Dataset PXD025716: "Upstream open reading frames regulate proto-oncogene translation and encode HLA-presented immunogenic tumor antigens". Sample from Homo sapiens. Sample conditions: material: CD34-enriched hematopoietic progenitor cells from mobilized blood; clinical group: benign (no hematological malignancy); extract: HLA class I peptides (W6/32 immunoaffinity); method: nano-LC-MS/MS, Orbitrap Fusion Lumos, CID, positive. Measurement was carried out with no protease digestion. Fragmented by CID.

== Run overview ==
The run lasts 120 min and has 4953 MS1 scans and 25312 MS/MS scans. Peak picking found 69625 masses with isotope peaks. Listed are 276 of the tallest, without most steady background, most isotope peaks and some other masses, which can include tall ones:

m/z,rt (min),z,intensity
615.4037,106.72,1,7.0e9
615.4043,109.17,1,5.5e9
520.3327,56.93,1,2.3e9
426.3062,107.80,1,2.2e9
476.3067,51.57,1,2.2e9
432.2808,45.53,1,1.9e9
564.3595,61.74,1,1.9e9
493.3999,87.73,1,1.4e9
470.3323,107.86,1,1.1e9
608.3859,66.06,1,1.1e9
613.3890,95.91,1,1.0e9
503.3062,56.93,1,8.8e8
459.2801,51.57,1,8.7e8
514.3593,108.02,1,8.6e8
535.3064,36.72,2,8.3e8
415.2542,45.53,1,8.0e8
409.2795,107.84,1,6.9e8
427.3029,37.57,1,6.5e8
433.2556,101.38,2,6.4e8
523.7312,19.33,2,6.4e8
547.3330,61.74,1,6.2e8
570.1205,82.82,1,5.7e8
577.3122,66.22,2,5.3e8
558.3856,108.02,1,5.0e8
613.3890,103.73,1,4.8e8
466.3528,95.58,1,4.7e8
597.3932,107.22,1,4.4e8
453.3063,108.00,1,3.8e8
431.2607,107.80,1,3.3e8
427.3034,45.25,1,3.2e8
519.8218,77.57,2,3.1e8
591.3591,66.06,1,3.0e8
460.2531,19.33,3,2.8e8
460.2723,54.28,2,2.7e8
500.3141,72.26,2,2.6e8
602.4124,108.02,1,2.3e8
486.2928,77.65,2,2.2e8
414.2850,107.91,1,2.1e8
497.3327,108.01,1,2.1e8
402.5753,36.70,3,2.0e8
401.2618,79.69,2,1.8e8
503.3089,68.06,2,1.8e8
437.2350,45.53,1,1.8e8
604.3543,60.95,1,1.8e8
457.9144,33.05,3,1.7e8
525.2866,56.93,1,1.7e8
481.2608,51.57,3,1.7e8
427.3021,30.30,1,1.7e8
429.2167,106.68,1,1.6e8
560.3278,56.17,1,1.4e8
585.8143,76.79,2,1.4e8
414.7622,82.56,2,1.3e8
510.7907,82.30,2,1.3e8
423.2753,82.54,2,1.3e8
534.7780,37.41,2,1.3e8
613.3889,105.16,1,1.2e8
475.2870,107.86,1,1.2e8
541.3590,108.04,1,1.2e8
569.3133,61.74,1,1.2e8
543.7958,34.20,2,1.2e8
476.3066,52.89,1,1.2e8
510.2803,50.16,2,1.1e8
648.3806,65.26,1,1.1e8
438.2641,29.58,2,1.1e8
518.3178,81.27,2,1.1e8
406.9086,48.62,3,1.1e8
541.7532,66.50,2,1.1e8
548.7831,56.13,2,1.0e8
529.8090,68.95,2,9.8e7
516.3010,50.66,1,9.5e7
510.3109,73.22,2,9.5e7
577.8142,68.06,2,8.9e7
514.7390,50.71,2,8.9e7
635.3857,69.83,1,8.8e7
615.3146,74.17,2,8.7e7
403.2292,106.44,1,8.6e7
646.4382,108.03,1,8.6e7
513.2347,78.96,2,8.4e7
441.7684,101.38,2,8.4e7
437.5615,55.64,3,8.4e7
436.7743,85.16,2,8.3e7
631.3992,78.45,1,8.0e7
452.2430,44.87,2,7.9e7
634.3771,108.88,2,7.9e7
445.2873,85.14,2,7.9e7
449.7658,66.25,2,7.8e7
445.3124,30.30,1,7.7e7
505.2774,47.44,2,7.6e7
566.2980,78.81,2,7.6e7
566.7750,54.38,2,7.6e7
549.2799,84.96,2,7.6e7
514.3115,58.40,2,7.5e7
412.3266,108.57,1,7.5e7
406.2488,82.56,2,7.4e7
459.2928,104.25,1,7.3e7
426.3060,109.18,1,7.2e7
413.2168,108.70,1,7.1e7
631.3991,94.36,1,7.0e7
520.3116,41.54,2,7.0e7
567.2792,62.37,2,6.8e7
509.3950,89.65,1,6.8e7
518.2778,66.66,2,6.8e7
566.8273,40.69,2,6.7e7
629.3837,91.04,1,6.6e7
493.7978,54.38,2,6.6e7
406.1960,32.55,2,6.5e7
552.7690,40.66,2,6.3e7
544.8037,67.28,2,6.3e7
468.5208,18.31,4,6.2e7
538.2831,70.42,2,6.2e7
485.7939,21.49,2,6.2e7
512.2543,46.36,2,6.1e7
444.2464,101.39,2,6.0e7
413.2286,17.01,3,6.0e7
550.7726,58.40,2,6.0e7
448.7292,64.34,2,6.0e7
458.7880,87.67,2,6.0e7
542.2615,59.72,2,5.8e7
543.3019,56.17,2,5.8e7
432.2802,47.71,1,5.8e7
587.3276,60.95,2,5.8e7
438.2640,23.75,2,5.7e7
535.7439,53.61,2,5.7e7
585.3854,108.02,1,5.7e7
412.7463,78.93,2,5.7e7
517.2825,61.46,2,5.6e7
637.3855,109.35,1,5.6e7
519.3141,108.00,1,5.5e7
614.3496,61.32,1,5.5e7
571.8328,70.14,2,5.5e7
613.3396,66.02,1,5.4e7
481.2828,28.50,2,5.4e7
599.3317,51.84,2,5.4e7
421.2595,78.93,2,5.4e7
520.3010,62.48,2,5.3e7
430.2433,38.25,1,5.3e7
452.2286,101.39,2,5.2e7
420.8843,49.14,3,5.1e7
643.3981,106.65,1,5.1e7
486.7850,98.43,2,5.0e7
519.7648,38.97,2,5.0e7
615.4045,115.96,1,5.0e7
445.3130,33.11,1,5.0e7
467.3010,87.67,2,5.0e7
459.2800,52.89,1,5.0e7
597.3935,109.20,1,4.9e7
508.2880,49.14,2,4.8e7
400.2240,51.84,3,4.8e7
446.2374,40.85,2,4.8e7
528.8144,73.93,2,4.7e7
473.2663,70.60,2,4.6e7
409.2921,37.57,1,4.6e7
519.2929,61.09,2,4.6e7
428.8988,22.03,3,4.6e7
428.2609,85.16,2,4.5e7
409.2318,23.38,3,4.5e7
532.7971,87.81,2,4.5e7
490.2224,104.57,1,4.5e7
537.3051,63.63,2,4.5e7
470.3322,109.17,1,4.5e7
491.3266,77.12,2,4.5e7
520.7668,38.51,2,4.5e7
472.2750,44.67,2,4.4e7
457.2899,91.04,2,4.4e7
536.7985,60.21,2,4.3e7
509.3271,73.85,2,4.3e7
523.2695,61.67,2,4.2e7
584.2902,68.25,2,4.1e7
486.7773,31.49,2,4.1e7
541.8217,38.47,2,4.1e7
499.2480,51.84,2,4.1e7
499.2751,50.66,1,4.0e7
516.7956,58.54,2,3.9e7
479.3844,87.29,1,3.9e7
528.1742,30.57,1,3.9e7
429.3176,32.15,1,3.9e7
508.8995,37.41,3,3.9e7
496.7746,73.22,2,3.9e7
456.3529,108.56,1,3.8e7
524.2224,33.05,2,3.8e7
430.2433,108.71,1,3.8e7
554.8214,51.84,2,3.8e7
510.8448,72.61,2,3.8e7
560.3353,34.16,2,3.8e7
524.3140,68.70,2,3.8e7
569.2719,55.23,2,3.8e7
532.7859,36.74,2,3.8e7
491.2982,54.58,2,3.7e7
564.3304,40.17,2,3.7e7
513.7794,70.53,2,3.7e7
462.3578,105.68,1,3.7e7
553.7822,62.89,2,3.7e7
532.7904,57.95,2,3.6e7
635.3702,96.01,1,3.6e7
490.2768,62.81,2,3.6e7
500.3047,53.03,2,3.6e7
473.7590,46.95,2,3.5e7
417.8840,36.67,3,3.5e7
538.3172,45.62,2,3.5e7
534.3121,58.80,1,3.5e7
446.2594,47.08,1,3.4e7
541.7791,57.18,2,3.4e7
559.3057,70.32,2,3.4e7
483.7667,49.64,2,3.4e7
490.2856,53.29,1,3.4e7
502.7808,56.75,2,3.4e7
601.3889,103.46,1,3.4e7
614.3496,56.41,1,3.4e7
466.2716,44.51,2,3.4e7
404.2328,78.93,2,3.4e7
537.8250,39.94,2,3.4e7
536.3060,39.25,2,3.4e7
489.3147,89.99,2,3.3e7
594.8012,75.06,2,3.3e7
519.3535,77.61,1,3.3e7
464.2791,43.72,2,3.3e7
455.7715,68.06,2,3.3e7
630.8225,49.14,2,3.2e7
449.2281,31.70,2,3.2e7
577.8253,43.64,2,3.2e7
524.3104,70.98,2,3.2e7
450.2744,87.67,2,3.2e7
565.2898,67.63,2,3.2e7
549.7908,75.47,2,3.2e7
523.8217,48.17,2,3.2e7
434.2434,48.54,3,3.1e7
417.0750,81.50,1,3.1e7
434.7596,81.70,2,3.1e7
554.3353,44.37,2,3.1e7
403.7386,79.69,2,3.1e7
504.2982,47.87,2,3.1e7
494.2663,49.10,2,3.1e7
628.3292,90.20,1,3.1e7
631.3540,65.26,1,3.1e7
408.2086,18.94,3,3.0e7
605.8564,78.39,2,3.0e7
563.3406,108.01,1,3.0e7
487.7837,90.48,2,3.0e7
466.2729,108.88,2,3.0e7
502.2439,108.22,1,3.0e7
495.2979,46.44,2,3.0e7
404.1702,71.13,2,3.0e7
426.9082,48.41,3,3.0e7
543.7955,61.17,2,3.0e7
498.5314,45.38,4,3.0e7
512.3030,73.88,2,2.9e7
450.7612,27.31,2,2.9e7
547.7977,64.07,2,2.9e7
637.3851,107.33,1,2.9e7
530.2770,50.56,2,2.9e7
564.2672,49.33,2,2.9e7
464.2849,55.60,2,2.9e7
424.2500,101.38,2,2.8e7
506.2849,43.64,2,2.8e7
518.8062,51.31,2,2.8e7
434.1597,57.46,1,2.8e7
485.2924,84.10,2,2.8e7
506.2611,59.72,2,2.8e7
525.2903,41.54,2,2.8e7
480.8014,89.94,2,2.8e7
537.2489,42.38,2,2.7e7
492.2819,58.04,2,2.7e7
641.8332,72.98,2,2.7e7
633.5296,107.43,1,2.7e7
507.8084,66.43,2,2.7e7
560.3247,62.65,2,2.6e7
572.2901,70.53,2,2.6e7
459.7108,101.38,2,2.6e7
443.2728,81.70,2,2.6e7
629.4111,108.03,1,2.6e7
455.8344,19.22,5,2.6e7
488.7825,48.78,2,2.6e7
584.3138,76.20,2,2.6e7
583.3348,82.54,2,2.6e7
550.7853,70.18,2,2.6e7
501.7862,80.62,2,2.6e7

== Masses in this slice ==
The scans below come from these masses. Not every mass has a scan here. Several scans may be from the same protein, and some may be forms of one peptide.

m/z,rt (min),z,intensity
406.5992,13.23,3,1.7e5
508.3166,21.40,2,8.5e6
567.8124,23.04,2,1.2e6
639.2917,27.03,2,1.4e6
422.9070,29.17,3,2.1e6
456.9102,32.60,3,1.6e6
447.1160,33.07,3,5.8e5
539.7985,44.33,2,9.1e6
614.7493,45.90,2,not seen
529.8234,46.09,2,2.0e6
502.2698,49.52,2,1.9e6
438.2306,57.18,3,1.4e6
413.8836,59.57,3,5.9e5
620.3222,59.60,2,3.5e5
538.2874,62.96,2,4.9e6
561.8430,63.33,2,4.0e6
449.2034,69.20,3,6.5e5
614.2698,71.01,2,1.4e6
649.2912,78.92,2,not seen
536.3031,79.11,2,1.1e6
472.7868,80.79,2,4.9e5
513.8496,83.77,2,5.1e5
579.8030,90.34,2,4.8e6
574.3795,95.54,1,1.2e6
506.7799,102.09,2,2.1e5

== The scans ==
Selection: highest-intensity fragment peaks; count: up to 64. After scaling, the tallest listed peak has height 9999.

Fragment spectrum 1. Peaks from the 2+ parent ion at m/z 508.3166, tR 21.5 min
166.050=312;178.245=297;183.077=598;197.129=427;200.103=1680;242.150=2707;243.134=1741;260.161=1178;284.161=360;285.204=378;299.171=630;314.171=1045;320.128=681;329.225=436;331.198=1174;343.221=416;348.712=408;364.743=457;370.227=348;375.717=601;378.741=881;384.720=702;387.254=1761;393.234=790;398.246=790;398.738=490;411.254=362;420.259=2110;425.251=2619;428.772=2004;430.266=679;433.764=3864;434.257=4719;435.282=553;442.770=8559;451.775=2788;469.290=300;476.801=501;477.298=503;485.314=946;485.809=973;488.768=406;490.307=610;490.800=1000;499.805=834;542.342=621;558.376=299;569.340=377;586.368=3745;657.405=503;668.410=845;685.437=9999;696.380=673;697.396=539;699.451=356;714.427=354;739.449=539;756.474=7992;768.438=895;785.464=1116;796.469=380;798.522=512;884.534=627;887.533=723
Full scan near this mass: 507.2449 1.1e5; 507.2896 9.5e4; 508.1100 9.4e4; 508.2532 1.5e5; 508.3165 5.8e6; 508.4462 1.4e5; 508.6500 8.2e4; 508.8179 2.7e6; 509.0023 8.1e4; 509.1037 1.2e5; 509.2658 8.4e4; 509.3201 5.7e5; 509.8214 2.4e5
Peak labels: y2 (260.161) | y3 (331.198) | y4 (430.266) | y8 (887.533) | b2 (285.204) | b5 (586.368) | b6 (685.437) | b6^2+ (343.221) | b7 (756.474) | b7^2+ (378.741) | b8 (884.534) | b8^2+ (442.770) | y2-18 (242.150) | y2-17 (243.134) | y3-17 (314.171) | b4-18 (469.290) | b5-17 (569.340) | b6-17 (668.410) | b7-17 (739.449) | b7-17^2+ (370.227) | b8-18^2+ (433.764) | b8-17^2+ (434.257) | a5 (558.376) | parent-17^2+ (499.805) | int AQ (200.103) | int VAQ (299.171)
Putative IDs:
1. KRTTVVAQL	confident
Source protein: Eukaryotic translation initiation factor 3 subunit E (EIF3E, P60228)

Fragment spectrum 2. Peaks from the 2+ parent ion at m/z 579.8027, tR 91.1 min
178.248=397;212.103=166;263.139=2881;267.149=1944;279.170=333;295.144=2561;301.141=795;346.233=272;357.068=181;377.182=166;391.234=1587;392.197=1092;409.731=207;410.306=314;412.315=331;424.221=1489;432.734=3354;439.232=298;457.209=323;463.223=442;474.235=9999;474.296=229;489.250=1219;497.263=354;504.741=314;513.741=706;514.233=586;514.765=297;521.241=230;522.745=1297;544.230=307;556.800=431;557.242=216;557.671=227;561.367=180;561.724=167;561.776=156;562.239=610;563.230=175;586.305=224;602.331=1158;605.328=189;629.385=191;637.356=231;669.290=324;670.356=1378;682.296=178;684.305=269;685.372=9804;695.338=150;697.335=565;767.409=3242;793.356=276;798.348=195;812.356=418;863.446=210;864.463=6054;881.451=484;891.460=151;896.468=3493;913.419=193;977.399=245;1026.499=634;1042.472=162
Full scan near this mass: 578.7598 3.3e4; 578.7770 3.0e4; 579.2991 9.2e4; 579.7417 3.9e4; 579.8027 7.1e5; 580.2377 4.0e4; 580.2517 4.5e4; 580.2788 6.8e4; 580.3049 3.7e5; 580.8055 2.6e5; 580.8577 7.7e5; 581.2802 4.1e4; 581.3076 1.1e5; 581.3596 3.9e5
Peak labels: y2 (263.139) | y3 (377.182) | y4 (474.235) | y6 (670.356) | y7 (767.409) | y8 (864.463) | b2 (295.144) | b3 (392.197) | b4 (489.250) | b5 (586.305) | b6 (685.372) | b8 (896.468) | y4-17 (457.209) | a2 (267.149) | int PN (212.103) | int PPPV (391.234) | int FPPP (439.232) | int PPPVPN (602.331)
Putative IDs:
1. FFPPPVPNPF	confident
Source protein: Lysophosphatidylcholine acyltransferase 2 (LPCAT2, Q7L5N7)

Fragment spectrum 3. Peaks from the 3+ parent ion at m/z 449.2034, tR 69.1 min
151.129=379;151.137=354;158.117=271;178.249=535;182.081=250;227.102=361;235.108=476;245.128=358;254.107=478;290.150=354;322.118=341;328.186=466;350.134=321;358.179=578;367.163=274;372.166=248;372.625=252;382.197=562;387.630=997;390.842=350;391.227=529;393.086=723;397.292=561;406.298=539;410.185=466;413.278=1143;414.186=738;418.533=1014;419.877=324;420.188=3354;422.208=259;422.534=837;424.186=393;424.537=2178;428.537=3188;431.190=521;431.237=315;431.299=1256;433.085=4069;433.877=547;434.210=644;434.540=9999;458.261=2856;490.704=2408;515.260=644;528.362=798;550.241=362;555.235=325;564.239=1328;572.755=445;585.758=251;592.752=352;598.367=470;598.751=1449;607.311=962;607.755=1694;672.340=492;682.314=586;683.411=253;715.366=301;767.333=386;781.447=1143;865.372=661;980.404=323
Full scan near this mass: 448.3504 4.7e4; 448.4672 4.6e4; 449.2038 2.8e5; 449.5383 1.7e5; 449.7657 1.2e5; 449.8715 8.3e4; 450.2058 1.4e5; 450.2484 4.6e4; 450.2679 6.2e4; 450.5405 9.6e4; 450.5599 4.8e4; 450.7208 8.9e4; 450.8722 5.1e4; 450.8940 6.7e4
Peak labels: no assignments
Putative IDs: unidentified

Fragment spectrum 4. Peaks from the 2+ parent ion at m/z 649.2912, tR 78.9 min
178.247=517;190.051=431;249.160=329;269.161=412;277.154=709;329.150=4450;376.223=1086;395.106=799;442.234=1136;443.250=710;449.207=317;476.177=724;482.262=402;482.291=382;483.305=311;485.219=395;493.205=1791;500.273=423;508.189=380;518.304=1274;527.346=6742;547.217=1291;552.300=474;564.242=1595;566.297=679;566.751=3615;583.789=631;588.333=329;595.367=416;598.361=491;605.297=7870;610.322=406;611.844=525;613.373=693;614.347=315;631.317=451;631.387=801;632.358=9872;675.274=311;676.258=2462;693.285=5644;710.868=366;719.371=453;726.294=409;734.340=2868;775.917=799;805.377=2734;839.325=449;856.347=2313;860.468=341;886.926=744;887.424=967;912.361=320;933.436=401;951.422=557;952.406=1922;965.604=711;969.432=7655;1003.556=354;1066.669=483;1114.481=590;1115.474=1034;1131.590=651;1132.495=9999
Peak labels: y2 (329.150) | y3 (442.234) | y4 (605.297) | y5 (734.340) | y6 (805.377) | y8 (933.436) | b5 (493.205) | b6 (564.242) | b7 (693.285) | b8 (856.347) | b9 (969.432) | b10 (1132.495) | b5-17 (476.177) | b6-17 (547.217) | b7-18 (675.274) | b7-17 (676.258) | b8-17 (839.325) | b9-18 (951.422) | b9-17 (952.406) | b10-18 (1114.481) | b10-17 (1115.474) | int YL-28 (249.160) | int YL (277.154)
Putative IDs:
1. NYSGAAEYLYF	confident
Source protein: Eukaryotic translation initiation factor 3 subunit E (EIF3E, P60228)

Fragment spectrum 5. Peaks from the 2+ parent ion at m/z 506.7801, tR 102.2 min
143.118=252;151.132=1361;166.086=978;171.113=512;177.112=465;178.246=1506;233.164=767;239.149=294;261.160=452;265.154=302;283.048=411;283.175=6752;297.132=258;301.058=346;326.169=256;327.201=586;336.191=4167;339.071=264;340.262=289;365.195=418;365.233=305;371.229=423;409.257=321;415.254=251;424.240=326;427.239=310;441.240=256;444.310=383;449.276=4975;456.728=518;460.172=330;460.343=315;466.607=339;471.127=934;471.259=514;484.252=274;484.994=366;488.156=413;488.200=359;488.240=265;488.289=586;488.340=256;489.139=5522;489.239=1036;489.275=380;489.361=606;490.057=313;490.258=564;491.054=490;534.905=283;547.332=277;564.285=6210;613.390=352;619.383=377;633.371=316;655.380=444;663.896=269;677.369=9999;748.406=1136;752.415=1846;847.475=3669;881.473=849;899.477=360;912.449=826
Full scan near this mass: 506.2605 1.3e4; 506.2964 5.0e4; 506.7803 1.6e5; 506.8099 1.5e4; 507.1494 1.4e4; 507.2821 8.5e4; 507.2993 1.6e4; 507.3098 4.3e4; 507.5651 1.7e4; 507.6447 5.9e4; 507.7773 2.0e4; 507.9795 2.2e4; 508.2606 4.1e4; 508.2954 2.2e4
Peak labels: y1 (166.086) | y2 (265.154) | y3 (336.191) | y4 (449.276) | y6 (619.383) | b5 (564.285) | b6 (677.369) | b7 (748.406) | b8 (847.475) | int GL-28 (143.118) | int GL (171.113)
Putative IDs:
1. VYMGLLAVF	confident
Source protein: UDP-N-acetylglucosamine--dolichyl-phosphate N-acetylglucosaminephosphotransferase (DPAGT1, Q9H3H5)

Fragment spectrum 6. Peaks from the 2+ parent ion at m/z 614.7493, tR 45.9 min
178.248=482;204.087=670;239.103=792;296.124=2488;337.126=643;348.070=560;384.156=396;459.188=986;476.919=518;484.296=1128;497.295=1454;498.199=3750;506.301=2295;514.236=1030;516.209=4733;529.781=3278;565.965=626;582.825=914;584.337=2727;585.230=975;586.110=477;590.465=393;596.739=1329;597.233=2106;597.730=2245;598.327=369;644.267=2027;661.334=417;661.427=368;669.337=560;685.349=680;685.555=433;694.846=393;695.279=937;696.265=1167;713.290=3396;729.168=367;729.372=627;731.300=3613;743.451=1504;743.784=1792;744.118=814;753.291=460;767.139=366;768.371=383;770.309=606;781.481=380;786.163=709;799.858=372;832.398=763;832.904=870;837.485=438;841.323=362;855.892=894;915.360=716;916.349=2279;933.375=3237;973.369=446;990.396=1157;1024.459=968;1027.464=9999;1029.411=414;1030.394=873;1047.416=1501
Peak labels: y2 (239.103) | y3 (296.124) | y4 (459.188) | y5 (516.209) | y6 (644.267) | y7 (731.300) | b3 (384.156) | b4 (498.199) | b5 (585.230) | b6 (713.290) | b7 (770.309) | b8 (933.375) | b9 (990.396) | b10 (1047.416) | b6-18 (695.279) | b6-17 (696.265) | b7-17 (753.291) | b8-18 (915.360) | b8-17 (916.349) | b9-17 (973.369) | b10-18 (1029.411) | b10-17 (1030.394)
Putative IDs:
1. YGYNSQGYGGY	confident
Source protein: Heterogeneous nuclear ribonucleoprotein D0 (HNRNPD, Q14103)

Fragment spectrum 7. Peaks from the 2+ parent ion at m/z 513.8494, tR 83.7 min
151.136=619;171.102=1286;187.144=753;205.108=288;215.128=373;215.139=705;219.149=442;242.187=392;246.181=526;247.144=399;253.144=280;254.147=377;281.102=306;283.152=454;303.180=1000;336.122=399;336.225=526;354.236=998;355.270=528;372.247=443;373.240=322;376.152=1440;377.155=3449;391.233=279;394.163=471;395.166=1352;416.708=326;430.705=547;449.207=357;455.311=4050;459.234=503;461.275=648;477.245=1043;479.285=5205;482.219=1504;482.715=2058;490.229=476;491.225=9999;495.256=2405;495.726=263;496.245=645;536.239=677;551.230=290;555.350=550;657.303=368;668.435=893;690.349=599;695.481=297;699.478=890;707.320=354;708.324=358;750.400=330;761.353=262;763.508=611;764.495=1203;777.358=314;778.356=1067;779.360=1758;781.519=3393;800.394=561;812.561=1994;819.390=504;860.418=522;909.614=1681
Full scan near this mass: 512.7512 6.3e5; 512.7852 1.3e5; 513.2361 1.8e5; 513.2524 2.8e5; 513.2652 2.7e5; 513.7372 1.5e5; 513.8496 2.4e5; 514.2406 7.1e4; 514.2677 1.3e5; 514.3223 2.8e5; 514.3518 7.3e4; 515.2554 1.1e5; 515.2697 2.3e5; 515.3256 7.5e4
Peak labels: y2 (246.181) | y6 (699.478) | y7 (812.561) | b2 (215.139) | b5 (555.350) | b6 (668.435) | b7 (781.519) | b8 (909.614) | b8^2+ (455.311) | b7-18 (763.508) | b7-17 (764.495) | a2 (187.144) | int LLK (355.270)
Putative IDs:
1. TLINLLLKV	confident
Source protein: UDP-N-acetylglucosamine--dolichyl-phosphate N-acetylglucosaminephosphotransferase (DPAGT1, Q9H3H5)

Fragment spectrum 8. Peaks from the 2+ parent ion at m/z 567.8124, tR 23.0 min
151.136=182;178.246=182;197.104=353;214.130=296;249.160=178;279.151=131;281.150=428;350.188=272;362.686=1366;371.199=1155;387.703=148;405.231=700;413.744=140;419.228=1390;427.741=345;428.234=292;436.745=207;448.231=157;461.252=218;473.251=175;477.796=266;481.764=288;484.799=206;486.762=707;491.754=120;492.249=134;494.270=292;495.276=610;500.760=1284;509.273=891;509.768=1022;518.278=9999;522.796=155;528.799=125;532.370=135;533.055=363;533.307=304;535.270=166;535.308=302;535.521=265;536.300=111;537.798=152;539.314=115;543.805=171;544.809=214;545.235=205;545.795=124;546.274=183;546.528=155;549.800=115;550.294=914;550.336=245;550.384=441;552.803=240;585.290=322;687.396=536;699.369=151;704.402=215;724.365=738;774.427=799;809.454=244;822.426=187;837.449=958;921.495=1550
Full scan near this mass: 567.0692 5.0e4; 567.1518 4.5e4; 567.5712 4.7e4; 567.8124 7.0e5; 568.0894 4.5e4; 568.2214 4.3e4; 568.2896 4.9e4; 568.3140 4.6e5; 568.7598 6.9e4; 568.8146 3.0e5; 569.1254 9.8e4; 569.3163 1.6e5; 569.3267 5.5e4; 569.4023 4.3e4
Peak labels: y2 (281.150) | y4 (550.336) | y5 (687.396) | y6 (774.427) | y7 (921.495) | y7^2+ (461.252) | b2 (214.130) | b4 (448.231) | b5 (585.290) | b6^2+ (371.199) | b7^2+ (427.741) | b8^2+ (509.273) | y4-17 (533.307) | b2-17 (197.104) | b6-17 (724.365) | b6-17^2+ (362.686) | b7-17 (837.449) | b7-17^2+ (419.228) | b8-17^2+ (500.760)
Putative IDs:
1. GRFSHRIYV	confident
Source protein: Dolichyl-diphosphooligosaccharide--protein glycosyltransferase subunit STT3A (STT3A, P46977)

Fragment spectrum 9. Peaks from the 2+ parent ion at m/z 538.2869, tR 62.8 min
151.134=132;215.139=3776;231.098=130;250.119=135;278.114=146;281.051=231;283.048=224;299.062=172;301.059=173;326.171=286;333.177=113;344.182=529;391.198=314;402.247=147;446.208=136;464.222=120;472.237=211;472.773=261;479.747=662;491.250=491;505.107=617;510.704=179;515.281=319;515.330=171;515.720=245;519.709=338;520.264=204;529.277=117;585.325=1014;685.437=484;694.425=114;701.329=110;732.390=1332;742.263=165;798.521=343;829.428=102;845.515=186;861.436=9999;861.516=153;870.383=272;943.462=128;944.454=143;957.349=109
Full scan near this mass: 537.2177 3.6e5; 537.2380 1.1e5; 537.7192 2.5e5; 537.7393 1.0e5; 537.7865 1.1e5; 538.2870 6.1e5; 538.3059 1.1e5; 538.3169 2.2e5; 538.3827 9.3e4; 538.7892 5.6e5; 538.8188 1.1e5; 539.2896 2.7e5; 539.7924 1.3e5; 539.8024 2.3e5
Peak labels: y2 (215.139) | y3 (344.182) | y4 (491.250) | b4 (472.237) | b5 (585.325) | b6 (732.390) | b7 (861.436) | b8^2+ (479.747) | y3-18 (326.171) | parent-18^2+ (529.277)
Putative IDs:
1. KLDDIFEPV	confident
Source protein: Cytoskeleton-associated protein 5 (CKAP5, Q14008)
Likely co-fragmented peptide: NYIGLINRI (2+, m/z 538.32): b2 (278.114) | b3 (391.198) | y3 (402.247) | y4 (515.330) | y6 (685.437) | y7 (798.521)

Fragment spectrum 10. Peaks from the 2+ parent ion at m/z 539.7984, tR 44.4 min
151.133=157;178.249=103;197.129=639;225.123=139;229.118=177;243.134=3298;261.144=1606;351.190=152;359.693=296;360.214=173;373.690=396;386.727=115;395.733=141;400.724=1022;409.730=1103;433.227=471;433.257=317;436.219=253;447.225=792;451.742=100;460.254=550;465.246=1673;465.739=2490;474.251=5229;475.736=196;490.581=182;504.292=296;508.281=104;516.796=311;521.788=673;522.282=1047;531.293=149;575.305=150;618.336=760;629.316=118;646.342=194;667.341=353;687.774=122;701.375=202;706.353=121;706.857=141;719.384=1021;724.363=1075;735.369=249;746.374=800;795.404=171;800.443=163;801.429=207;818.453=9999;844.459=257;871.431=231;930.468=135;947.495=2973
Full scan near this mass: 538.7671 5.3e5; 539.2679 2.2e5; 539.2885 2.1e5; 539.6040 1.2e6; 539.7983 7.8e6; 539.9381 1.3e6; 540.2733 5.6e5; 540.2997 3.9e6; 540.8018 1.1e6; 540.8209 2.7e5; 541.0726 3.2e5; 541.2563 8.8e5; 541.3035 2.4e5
Peak labels: y2 (261.144) | y3 (360.214) | y5 (575.305) | y6 (646.342) | b3 (433.257) | b4 (504.292) | b5 (618.336) | b6 (719.384) | b7 (818.453) | b7^2+ (409.730) | b8 (947.495) | b8^2+ (474.251) | y2-18 (243.134) | y6-17 (629.316) | b6-18 (701.375) | b6-18^2+ (351.190) | b7-18 (800.443) | b7-17 (801.429) | b7-18^2+ (400.724) | b8-17 (930.468) | b8-18^2+ (465.246) | b8-17^2+ (465.739) | int VE (229.118)
Putative IDs:
1. RYIANTVEL	confident
Source protein: Dolichyl-diphosphooligosaccharide--protein glycosyltransferase subunit 2 (RPN2, P04844)

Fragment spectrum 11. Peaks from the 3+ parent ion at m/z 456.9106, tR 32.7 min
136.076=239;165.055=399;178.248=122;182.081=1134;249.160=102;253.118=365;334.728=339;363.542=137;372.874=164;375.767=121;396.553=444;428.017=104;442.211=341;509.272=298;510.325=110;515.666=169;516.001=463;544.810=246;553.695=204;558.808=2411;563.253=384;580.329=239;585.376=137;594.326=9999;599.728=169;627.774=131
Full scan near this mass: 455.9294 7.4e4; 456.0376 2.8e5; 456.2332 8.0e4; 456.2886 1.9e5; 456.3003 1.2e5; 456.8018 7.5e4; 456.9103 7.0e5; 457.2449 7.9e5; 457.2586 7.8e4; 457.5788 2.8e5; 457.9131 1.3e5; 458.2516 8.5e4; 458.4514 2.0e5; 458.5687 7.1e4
Peak labels: y1 (182.081) | y2 (253.118) | b8^2+ (509.272) | b9^2+ (558.808) | b10^2+ (594.326) | Imm-Y (136.076)
Putative IDs:
1. GRFSHRIYVAY	probable
Source protein: Dolichyl-diphosphooligosaccharide--protein glycosyltransferase subunit STT3A (STT3A, P46977)

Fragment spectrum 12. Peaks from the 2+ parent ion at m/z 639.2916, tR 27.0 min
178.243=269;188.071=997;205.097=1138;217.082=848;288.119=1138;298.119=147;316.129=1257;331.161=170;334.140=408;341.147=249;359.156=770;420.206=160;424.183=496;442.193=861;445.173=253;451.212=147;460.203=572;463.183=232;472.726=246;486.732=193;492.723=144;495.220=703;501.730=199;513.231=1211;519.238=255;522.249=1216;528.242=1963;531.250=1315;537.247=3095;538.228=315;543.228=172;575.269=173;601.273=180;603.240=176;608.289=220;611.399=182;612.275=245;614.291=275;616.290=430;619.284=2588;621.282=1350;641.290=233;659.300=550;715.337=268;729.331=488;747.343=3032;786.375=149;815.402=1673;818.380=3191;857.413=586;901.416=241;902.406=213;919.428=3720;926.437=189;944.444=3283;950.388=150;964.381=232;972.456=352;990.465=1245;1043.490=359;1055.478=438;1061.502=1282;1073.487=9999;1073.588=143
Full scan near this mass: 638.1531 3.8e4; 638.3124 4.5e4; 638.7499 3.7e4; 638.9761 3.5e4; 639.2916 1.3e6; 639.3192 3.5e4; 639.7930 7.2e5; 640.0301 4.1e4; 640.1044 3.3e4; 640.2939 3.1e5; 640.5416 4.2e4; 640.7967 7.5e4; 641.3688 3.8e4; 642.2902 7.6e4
Peak labels: y1 (205.097) | y2 (334.140) | y3 (463.183) | y4 (619.284) | y5 (747.343) | y6 (818.380) | y7 (919.428) | y8 (990.465) | y9 (1061.502) | b2 (217.082) | b3 (288.119) | b4 (359.156) | b5 (460.203) | b7 (659.300) | b8 (815.402) | b9 (944.444) | b9^2+ (472.726) | b10 (1073.487) | b10^2+ (537.247) | y2-18 (316.129) | y3-18 (445.173) | y4-18 (601.273) | y5-18 (729.331) | y7-18 (901.416) | y7-17 (902.406) | y7-18^2+ (451.212) | y8-18 (972.456) | y8-18^2+ (486.732) | y9-18 (1043.490) | y9-18^2+ (522.249) | b4-18 (341.147) | b5-18 (442.193) | b6-18 (513.231) | b7-18 (641.290) | b9-18 (926.437) | b10-18 (1055.478) | b10-18^2+ (528.242) | a4 (331.161)
Putative IDs:
1. SEAATAQREEW	confident
Source protein: Heterogeneous nuclear ribonucleoprotein D0 (HNRNPD, Q14103)

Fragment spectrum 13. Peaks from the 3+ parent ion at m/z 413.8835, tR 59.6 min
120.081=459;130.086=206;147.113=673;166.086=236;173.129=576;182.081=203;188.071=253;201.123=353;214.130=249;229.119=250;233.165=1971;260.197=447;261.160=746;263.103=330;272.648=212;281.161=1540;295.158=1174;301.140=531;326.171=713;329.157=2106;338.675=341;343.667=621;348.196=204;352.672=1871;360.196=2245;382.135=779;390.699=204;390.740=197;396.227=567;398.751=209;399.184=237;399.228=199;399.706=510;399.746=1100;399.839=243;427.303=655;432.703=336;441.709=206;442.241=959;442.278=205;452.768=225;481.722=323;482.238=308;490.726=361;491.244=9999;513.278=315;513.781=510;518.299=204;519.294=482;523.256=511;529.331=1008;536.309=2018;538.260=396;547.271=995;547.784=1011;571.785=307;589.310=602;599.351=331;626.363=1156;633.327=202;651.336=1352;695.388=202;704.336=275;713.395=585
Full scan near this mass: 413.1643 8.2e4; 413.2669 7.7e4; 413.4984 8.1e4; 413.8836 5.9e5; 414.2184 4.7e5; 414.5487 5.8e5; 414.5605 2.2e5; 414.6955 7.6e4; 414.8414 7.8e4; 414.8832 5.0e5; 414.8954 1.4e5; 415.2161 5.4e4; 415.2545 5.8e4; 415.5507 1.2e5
Peak labels: y1 (147.113) | y2 (260.197) | y4 (536.309) | y5 (651.336) | y5^2+ (326.171) | y6^2+ (399.706) | b2 (214.130) | b4 (442.241) | b5 (589.310) | b5^2+ (295.158) | b6 (704.336) | b6^2+ (352.672) | b8^2+ (490.726) | b9^2+ (547.271) | y1-17 (130.086) | y4-18 (518.299) | y5-18 (633.327) | y6-18^2+ (390.699) | b6-18^2+ (343.667) | b8-18^2+ (481.722) | b9-18^2+ (538.260) | Imm-F (120.081)
Putative IDs:
1. GRIDFDEFLK	confident
Source protein: Troponin C, skeletal muscle (TNNC2, P02585)

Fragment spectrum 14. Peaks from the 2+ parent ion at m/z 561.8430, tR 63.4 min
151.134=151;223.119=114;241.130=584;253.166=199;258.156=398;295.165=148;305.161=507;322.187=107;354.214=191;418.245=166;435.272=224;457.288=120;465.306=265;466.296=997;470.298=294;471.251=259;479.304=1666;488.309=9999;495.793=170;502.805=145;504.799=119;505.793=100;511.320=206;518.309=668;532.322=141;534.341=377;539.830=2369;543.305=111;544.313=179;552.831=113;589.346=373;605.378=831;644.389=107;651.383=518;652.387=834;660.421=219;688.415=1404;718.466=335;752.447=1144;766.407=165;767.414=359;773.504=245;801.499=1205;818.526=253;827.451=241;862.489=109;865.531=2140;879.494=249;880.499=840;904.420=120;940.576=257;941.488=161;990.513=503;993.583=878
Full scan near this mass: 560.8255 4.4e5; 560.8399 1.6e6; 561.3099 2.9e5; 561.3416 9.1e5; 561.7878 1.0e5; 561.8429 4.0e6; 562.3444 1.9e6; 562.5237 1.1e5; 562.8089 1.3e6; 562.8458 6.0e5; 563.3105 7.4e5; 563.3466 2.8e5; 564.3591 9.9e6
Peak labels: y2 (322.187) | y3 (435.272) | y4 (534.341) | y5 (605.378) | y6 (752.447) | y7 (865.531) | y8^2+ (511.320) | b2 (258.156) | b4 (518.309) | b5 (589.346) | b6 (688.415) | b7 (801.499) | b8^2+ (479.304) | y2-17 (305.161) | y3-17 (418.245) | y8-17^2+ (502.805) | b2-17 (241.130) | b3-17 (354.214) | b8-17 (940.576) | b8-18^2+ (470.298) | a6 (660.421) | a7 (773.504)
Putative IDs:
1. TRLFAVLRF	confident
Source protein: Dolichyl-diphosphooligosaccharide--protein glycosyltransferase subunit STT3A (STT3A, P46977)

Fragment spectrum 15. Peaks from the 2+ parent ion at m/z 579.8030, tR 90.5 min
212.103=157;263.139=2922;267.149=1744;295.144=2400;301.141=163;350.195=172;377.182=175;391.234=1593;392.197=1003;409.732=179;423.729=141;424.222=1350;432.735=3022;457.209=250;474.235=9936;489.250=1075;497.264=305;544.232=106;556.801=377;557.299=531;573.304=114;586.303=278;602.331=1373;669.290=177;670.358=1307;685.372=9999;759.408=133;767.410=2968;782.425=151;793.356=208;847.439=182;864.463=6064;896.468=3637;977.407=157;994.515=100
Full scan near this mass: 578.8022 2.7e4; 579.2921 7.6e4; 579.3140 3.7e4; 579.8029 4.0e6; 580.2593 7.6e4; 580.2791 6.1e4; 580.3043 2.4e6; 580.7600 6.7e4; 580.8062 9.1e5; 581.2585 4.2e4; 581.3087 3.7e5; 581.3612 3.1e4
Same precursor as scan 2. Shared peaks include scan 2's b6, b8, y2, y3, y4, y6, y7 and y8.
Peak labels: y2 (263.139) | y3 (377.182) | y4 (474.235) | y5 (573.304) | y6 (670.358) | y7 (767.410) | y8 (864.463) | b2 (295.144) | b3 (392.197) | b4 (489.250) | b5 (586.303) | b6 (685.372) | b7 (782.425) | b8 (896.468) | y4-17 (457.209) | y8-17 (847.439) | a2 (267.149) | int PN (212.103) | int PPPV (391.234) | int PPPVPN (602.331)
Putative IDs:
1. FFPPPVPNPF	confident
Source protein: Lysophosphatidylcholine acyltransferase 2 (LPCAT2, Q7L5N7)

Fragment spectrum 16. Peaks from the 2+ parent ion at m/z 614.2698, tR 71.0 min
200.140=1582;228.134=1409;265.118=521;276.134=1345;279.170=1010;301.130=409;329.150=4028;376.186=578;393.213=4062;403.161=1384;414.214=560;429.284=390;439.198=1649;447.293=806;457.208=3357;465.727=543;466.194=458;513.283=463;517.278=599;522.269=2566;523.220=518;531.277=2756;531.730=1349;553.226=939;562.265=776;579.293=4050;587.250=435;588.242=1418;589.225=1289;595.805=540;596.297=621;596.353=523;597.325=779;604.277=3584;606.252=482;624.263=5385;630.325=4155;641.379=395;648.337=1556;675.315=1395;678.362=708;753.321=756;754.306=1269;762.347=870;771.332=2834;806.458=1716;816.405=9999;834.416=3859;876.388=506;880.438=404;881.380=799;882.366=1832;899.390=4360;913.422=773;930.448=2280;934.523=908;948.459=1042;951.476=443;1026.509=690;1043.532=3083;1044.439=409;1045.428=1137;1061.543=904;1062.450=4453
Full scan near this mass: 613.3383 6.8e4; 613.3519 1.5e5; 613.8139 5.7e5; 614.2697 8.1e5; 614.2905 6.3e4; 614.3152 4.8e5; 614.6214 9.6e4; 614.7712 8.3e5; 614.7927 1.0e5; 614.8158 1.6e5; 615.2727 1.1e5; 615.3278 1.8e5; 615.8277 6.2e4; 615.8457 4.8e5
Peak labels: y2 (329.150) | y3 (457.208) | y4 (604.277) | y5 (675.315) | y6 (762.347) | y7 (876.388) | b2 (265.118) | b4 (466.194) | b5 (553.226) | b6 (624.263) | b7 (771.332) | b8 (899.390) | b9 (1062.450) | y3-18 (439.198) | y4-17 (587.250) | b6-18 (606.252) | b7-18 (753.321) | b7-17 (754.306) | b8-18 (881.380) | b8-17 (882.366) | b9-18 (1044.439) | b9-17 (1045.428)
Putative IDs:
1. TYSNSAFQYF	confident
Source protein: T cell receptor alpha variable 12-3 (TRAV12-3, A0A0B4J271)
Likely co-fragmented peptide: EYQKVWNLF (2+, m/z 613.81): y2 (279.170) | y3 (393.213) | y4 (579.293) | b5 (648.337) | y5 (678.362) | y6 (806.458) | b6 (834.416) | b7 (948.459) | b8 (1061.543)

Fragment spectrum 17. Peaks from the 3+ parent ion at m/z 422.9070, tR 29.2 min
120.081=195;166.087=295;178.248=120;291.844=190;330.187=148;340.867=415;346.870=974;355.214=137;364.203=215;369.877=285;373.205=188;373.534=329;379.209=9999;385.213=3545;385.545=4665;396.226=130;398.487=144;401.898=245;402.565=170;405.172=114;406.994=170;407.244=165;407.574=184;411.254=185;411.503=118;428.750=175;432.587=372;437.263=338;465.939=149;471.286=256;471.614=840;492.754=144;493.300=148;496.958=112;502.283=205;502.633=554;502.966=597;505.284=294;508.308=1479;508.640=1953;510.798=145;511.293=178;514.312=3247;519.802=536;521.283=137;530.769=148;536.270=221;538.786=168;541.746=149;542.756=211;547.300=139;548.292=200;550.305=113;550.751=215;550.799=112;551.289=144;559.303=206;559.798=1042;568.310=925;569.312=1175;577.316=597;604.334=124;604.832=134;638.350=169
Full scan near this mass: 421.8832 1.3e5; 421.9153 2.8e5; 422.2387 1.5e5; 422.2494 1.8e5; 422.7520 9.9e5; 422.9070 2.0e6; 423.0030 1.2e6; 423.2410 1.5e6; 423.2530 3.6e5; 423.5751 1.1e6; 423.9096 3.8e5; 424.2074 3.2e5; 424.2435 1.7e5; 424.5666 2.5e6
Peak labels: no assignments
Putative IDs: unknown

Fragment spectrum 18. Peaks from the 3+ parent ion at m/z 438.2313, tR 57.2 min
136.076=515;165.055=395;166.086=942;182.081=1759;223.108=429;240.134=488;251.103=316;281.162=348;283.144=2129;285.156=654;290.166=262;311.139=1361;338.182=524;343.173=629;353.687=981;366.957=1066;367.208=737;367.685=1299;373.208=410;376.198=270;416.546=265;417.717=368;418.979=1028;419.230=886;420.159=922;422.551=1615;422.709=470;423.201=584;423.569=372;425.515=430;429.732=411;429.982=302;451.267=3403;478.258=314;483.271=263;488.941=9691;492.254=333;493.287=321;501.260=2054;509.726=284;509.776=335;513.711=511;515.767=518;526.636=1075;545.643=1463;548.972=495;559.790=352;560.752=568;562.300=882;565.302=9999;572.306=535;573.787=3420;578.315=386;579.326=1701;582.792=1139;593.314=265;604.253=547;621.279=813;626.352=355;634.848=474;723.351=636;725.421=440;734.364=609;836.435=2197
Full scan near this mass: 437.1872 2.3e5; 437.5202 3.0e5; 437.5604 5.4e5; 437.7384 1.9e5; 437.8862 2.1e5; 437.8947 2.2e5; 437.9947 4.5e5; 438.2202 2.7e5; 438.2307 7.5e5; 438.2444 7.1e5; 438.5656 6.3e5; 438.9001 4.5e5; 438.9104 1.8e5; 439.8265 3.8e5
Peak labels: y1 (182.081) | y2 (338.182) | y3 (451.267) | y4 (579.326) | y4^2+ (290.166) | b4 (621.279) | b4^2+ (311.139) | b5 (734.364) | b5^2+ (367.685) | y4-17 (562.300) | b4-17 (604.253) | b6-18^2+ (422.709) | b6-17^2+ (423.201) | a3 (478.258) | Imm-Y (136.076)
Putative IDs:
1. WRYDLQIRY	confident
Source protein: Protein-tyrosine kinase 2-beta (PTK2B, Q14289)

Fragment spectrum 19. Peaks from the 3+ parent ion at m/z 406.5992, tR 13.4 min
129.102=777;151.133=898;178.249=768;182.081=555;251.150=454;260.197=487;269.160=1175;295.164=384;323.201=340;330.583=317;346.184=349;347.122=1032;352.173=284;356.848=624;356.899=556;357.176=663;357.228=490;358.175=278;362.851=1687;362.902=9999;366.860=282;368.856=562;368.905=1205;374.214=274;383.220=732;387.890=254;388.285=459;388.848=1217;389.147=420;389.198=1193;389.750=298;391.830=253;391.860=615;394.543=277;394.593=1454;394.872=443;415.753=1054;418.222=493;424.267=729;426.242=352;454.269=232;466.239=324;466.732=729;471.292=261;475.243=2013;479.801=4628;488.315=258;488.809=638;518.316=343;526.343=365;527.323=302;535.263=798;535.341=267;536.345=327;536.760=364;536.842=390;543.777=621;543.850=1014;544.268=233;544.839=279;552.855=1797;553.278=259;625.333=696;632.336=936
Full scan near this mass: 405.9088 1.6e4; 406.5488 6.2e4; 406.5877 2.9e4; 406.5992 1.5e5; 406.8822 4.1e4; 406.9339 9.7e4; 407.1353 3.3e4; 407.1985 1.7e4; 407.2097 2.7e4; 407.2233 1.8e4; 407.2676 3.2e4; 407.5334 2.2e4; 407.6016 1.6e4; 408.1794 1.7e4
Peak labels: no assignments
Putative IDs: no reliable match

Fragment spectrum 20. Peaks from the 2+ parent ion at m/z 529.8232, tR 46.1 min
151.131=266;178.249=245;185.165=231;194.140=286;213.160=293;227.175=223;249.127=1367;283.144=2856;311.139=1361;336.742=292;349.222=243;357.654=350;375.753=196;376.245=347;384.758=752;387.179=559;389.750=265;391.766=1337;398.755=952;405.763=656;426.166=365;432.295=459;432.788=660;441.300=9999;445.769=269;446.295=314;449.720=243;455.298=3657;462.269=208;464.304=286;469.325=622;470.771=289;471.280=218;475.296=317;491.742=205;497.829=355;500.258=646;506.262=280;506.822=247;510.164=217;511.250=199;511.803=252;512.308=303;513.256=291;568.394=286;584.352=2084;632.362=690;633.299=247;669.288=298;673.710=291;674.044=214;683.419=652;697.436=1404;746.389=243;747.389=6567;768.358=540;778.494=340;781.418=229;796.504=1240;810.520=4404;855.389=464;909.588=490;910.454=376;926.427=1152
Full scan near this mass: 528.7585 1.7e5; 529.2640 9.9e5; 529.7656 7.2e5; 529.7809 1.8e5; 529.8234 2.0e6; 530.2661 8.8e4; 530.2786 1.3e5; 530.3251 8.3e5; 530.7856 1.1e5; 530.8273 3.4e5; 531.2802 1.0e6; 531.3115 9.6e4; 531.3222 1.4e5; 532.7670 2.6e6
Peak labels: y2 (249.127) | y4 (475.296) | b4 (469.325) | b5 (584.352) | b6 (697.436) | b6^2+ (349.222) | b7 (810.520) | b7^2+ (405.763) | b8 (909.588) | b8^2+ (455.298) | b8-18^2+ (446.295)
Putative IDs:
1. ARLKDIIVM	confident
Source protein: Intermembrane lipid transfer protein VPS13C (VPS13C, Q709C8)
Likely co-fragmented peptide: FYDDKVSAL (2+, m/z 529.26): b2 (311.139) | b3 (426.166) | y6 (632.362) | b5 (669.288) | y7 (747.389) | b6 (768.358) | b7 (855.389) | y8 (910.454) | b8 (926.427)

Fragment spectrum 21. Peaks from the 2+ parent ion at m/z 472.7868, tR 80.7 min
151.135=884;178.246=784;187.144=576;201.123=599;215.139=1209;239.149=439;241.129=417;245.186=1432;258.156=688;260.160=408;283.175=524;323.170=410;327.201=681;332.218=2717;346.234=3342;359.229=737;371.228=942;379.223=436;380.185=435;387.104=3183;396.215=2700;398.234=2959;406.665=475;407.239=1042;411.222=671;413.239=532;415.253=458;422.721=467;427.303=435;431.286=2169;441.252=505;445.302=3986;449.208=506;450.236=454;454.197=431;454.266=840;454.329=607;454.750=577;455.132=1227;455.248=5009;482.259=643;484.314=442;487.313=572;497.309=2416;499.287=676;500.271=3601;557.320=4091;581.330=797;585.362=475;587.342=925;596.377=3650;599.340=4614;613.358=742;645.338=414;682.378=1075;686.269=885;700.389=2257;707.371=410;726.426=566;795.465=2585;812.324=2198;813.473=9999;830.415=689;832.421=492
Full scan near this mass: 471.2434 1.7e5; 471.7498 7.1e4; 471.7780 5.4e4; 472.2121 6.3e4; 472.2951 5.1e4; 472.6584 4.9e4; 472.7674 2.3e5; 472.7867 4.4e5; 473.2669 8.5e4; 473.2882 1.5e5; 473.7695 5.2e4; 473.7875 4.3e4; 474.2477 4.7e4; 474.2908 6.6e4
Peak labels: y2 (245.186) | y3 (332.218) | y4 (445.302) | b2 (201.123) | b4 (371.228) | b5 (500.271) | b6 (613.358) | b7 (700.389) | b8 (813.473) | b5-18 (482.259) | b7-18 (682.378) | b8-18 (795.465) | a6 (585.362) | int LGEL (413.239)
Putative IDs:
1. VTLGELSLL	probable
Source protein: Intermembrane lipid transfer protein VPS13C (VPS13C, Q709C8)

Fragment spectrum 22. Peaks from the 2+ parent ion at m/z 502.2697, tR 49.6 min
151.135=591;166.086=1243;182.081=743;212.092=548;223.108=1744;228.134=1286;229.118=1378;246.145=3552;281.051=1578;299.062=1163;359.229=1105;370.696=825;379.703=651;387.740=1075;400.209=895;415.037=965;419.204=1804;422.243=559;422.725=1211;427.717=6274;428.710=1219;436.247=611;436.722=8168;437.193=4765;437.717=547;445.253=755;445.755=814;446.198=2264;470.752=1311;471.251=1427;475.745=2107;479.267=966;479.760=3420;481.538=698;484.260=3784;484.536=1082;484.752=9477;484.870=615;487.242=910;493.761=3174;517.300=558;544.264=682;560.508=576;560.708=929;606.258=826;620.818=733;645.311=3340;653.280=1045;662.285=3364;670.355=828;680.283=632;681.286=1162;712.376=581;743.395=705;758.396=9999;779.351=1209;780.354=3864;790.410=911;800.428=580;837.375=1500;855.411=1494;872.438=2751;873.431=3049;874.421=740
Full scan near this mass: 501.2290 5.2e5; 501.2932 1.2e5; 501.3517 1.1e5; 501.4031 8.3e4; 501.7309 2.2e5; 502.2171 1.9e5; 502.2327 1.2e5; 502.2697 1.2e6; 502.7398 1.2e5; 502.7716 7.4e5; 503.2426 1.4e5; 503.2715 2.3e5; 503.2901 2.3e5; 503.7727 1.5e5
Peak labels: y2 (246.145) | y3 (359.229) | y5 (517.300) | y7 (790.410) | b3 (400.209) | b4 (487.242) | b5 (544.264) | b6 (645.311) | b7 (758.396) | b7^2+ (379.703) | b8 (872.438) | b8^2+ (436.722) | y2-18 (228.134) | y2-17 (229.118) | b7-18^2+ (370.696) | b8-17 (855.411) | b8-18^2+ (427.717) | parent-17^2+ (493.761)
Putative IDs:
1. GRWSGTLNL	confident
Source protein: Tyrosine--tRNA ligase, mitochondrial (YARS2, Q9Y2Z4)

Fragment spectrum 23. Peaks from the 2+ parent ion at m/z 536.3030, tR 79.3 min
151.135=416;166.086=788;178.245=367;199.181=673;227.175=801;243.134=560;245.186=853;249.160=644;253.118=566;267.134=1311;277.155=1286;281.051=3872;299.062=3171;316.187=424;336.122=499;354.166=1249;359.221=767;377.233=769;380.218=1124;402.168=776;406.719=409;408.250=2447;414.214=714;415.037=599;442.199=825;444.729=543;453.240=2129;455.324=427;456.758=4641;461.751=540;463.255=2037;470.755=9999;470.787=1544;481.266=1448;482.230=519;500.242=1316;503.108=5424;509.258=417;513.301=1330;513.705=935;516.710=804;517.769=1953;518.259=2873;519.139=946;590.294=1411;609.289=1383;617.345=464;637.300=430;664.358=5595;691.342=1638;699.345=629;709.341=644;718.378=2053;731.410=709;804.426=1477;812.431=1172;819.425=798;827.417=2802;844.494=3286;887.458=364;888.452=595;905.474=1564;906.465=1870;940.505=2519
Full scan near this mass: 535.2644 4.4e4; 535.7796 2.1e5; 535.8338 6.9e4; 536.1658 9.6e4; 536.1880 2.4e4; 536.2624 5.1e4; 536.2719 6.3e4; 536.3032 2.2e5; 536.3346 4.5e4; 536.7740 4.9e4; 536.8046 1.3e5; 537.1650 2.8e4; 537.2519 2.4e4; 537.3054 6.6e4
Peak labels: y2 (245.186) | y3 (408.250) | b6 (664.358) | b7 (827.417) | b7^2+ (414.214) | b8 (940.505) | b8^2+ (470.755) | y2-18 (227.175) | b8-18^2+ (461.751)
Putative IDs:
1. GRFFGVYLL	probable
Source protein: Structure-specific endonuclease subunit SLX1 (SLX1A, Q9BQ83)

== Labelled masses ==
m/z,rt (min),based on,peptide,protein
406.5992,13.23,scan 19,no label,-
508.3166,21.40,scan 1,KRTTVVAQL,EIF3E
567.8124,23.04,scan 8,GRFSHRIYV,STT3A
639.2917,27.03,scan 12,SEAATAQREEW,HNRNPD
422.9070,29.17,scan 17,no label,-
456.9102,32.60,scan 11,GRFSHRIYVAY,STT3A
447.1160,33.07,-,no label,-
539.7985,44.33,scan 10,RYIANTVEL,RPN2
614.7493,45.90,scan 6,YGYNSQGYGGY,HNRNPD
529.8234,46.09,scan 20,ARLKDIIVM,VPS13C
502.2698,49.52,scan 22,GRWSGTLNL,YARS2
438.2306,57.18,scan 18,WRYDLQIRY,PTK2B
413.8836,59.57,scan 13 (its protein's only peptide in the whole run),GRIDFDEFLK,TNNC2 (rests on one peptide)
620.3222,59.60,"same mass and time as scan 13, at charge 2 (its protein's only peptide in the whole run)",GRIDFDEFLK,TNNC2 (rests on one peptide)
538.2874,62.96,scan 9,KLDDIFEPV,CKAP5
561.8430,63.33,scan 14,TRLFAVLRF,STT3A
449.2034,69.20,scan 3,no label,-
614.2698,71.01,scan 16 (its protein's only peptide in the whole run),TYSNSAFQYF,TRAV12-3 (rests on one peptide)
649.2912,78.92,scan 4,NYSGAAEYLYF,EIF3E
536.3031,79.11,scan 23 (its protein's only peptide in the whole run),GRFFGVYLL,SLX1A (rests on one peptide)
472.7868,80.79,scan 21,VTLGELSLL,VPS13C
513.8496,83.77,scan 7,TLINLLLKV,DPAGT1
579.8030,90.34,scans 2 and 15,FFPPPVPNPF,LPCAT2
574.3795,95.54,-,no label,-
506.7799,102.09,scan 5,VYMGLLAVF,DPAGT1

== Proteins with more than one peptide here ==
- Scans 1 and 4: 2 peptides of Eukaryotic translation initiation factor 3 subunit E (EIF3E, P60228). These scans cover residues 73-81 and 143-153 of its 445 residues.
- Scans 5 and 7: 2 peptides of UDP-N-acetylglucosamine--dolichyl-phosphate N-acetylglucosaminephosphotransferase (DPAGT1, Q9H3H5). These scans cover residues 171-179 and 362-370 of its 408 residues.
- Scans 6 and 12: 2 peptides of Heterogeneous nuclear ribonucleoprotein D0 (HNRNPD, Q14103). These scans cover residues 87-97 and 305-315 of its 355 residues.
- Scans 8, 11 and 14: 3 peptides of Dolichyl-diphosphooligosaccharide--protein glycosyltransferase subunit STT3A (STT3A, P46977). These scans cover residues 33-41 and 230-240 of its 705 residues.
- Scans 20 and 21: 2 peptides of Intermembrane lipid transfer protein VPS13C (VPS13C, Q709C8). These scans cover residues 220-228 and 1642-1650 of its 3753 residues.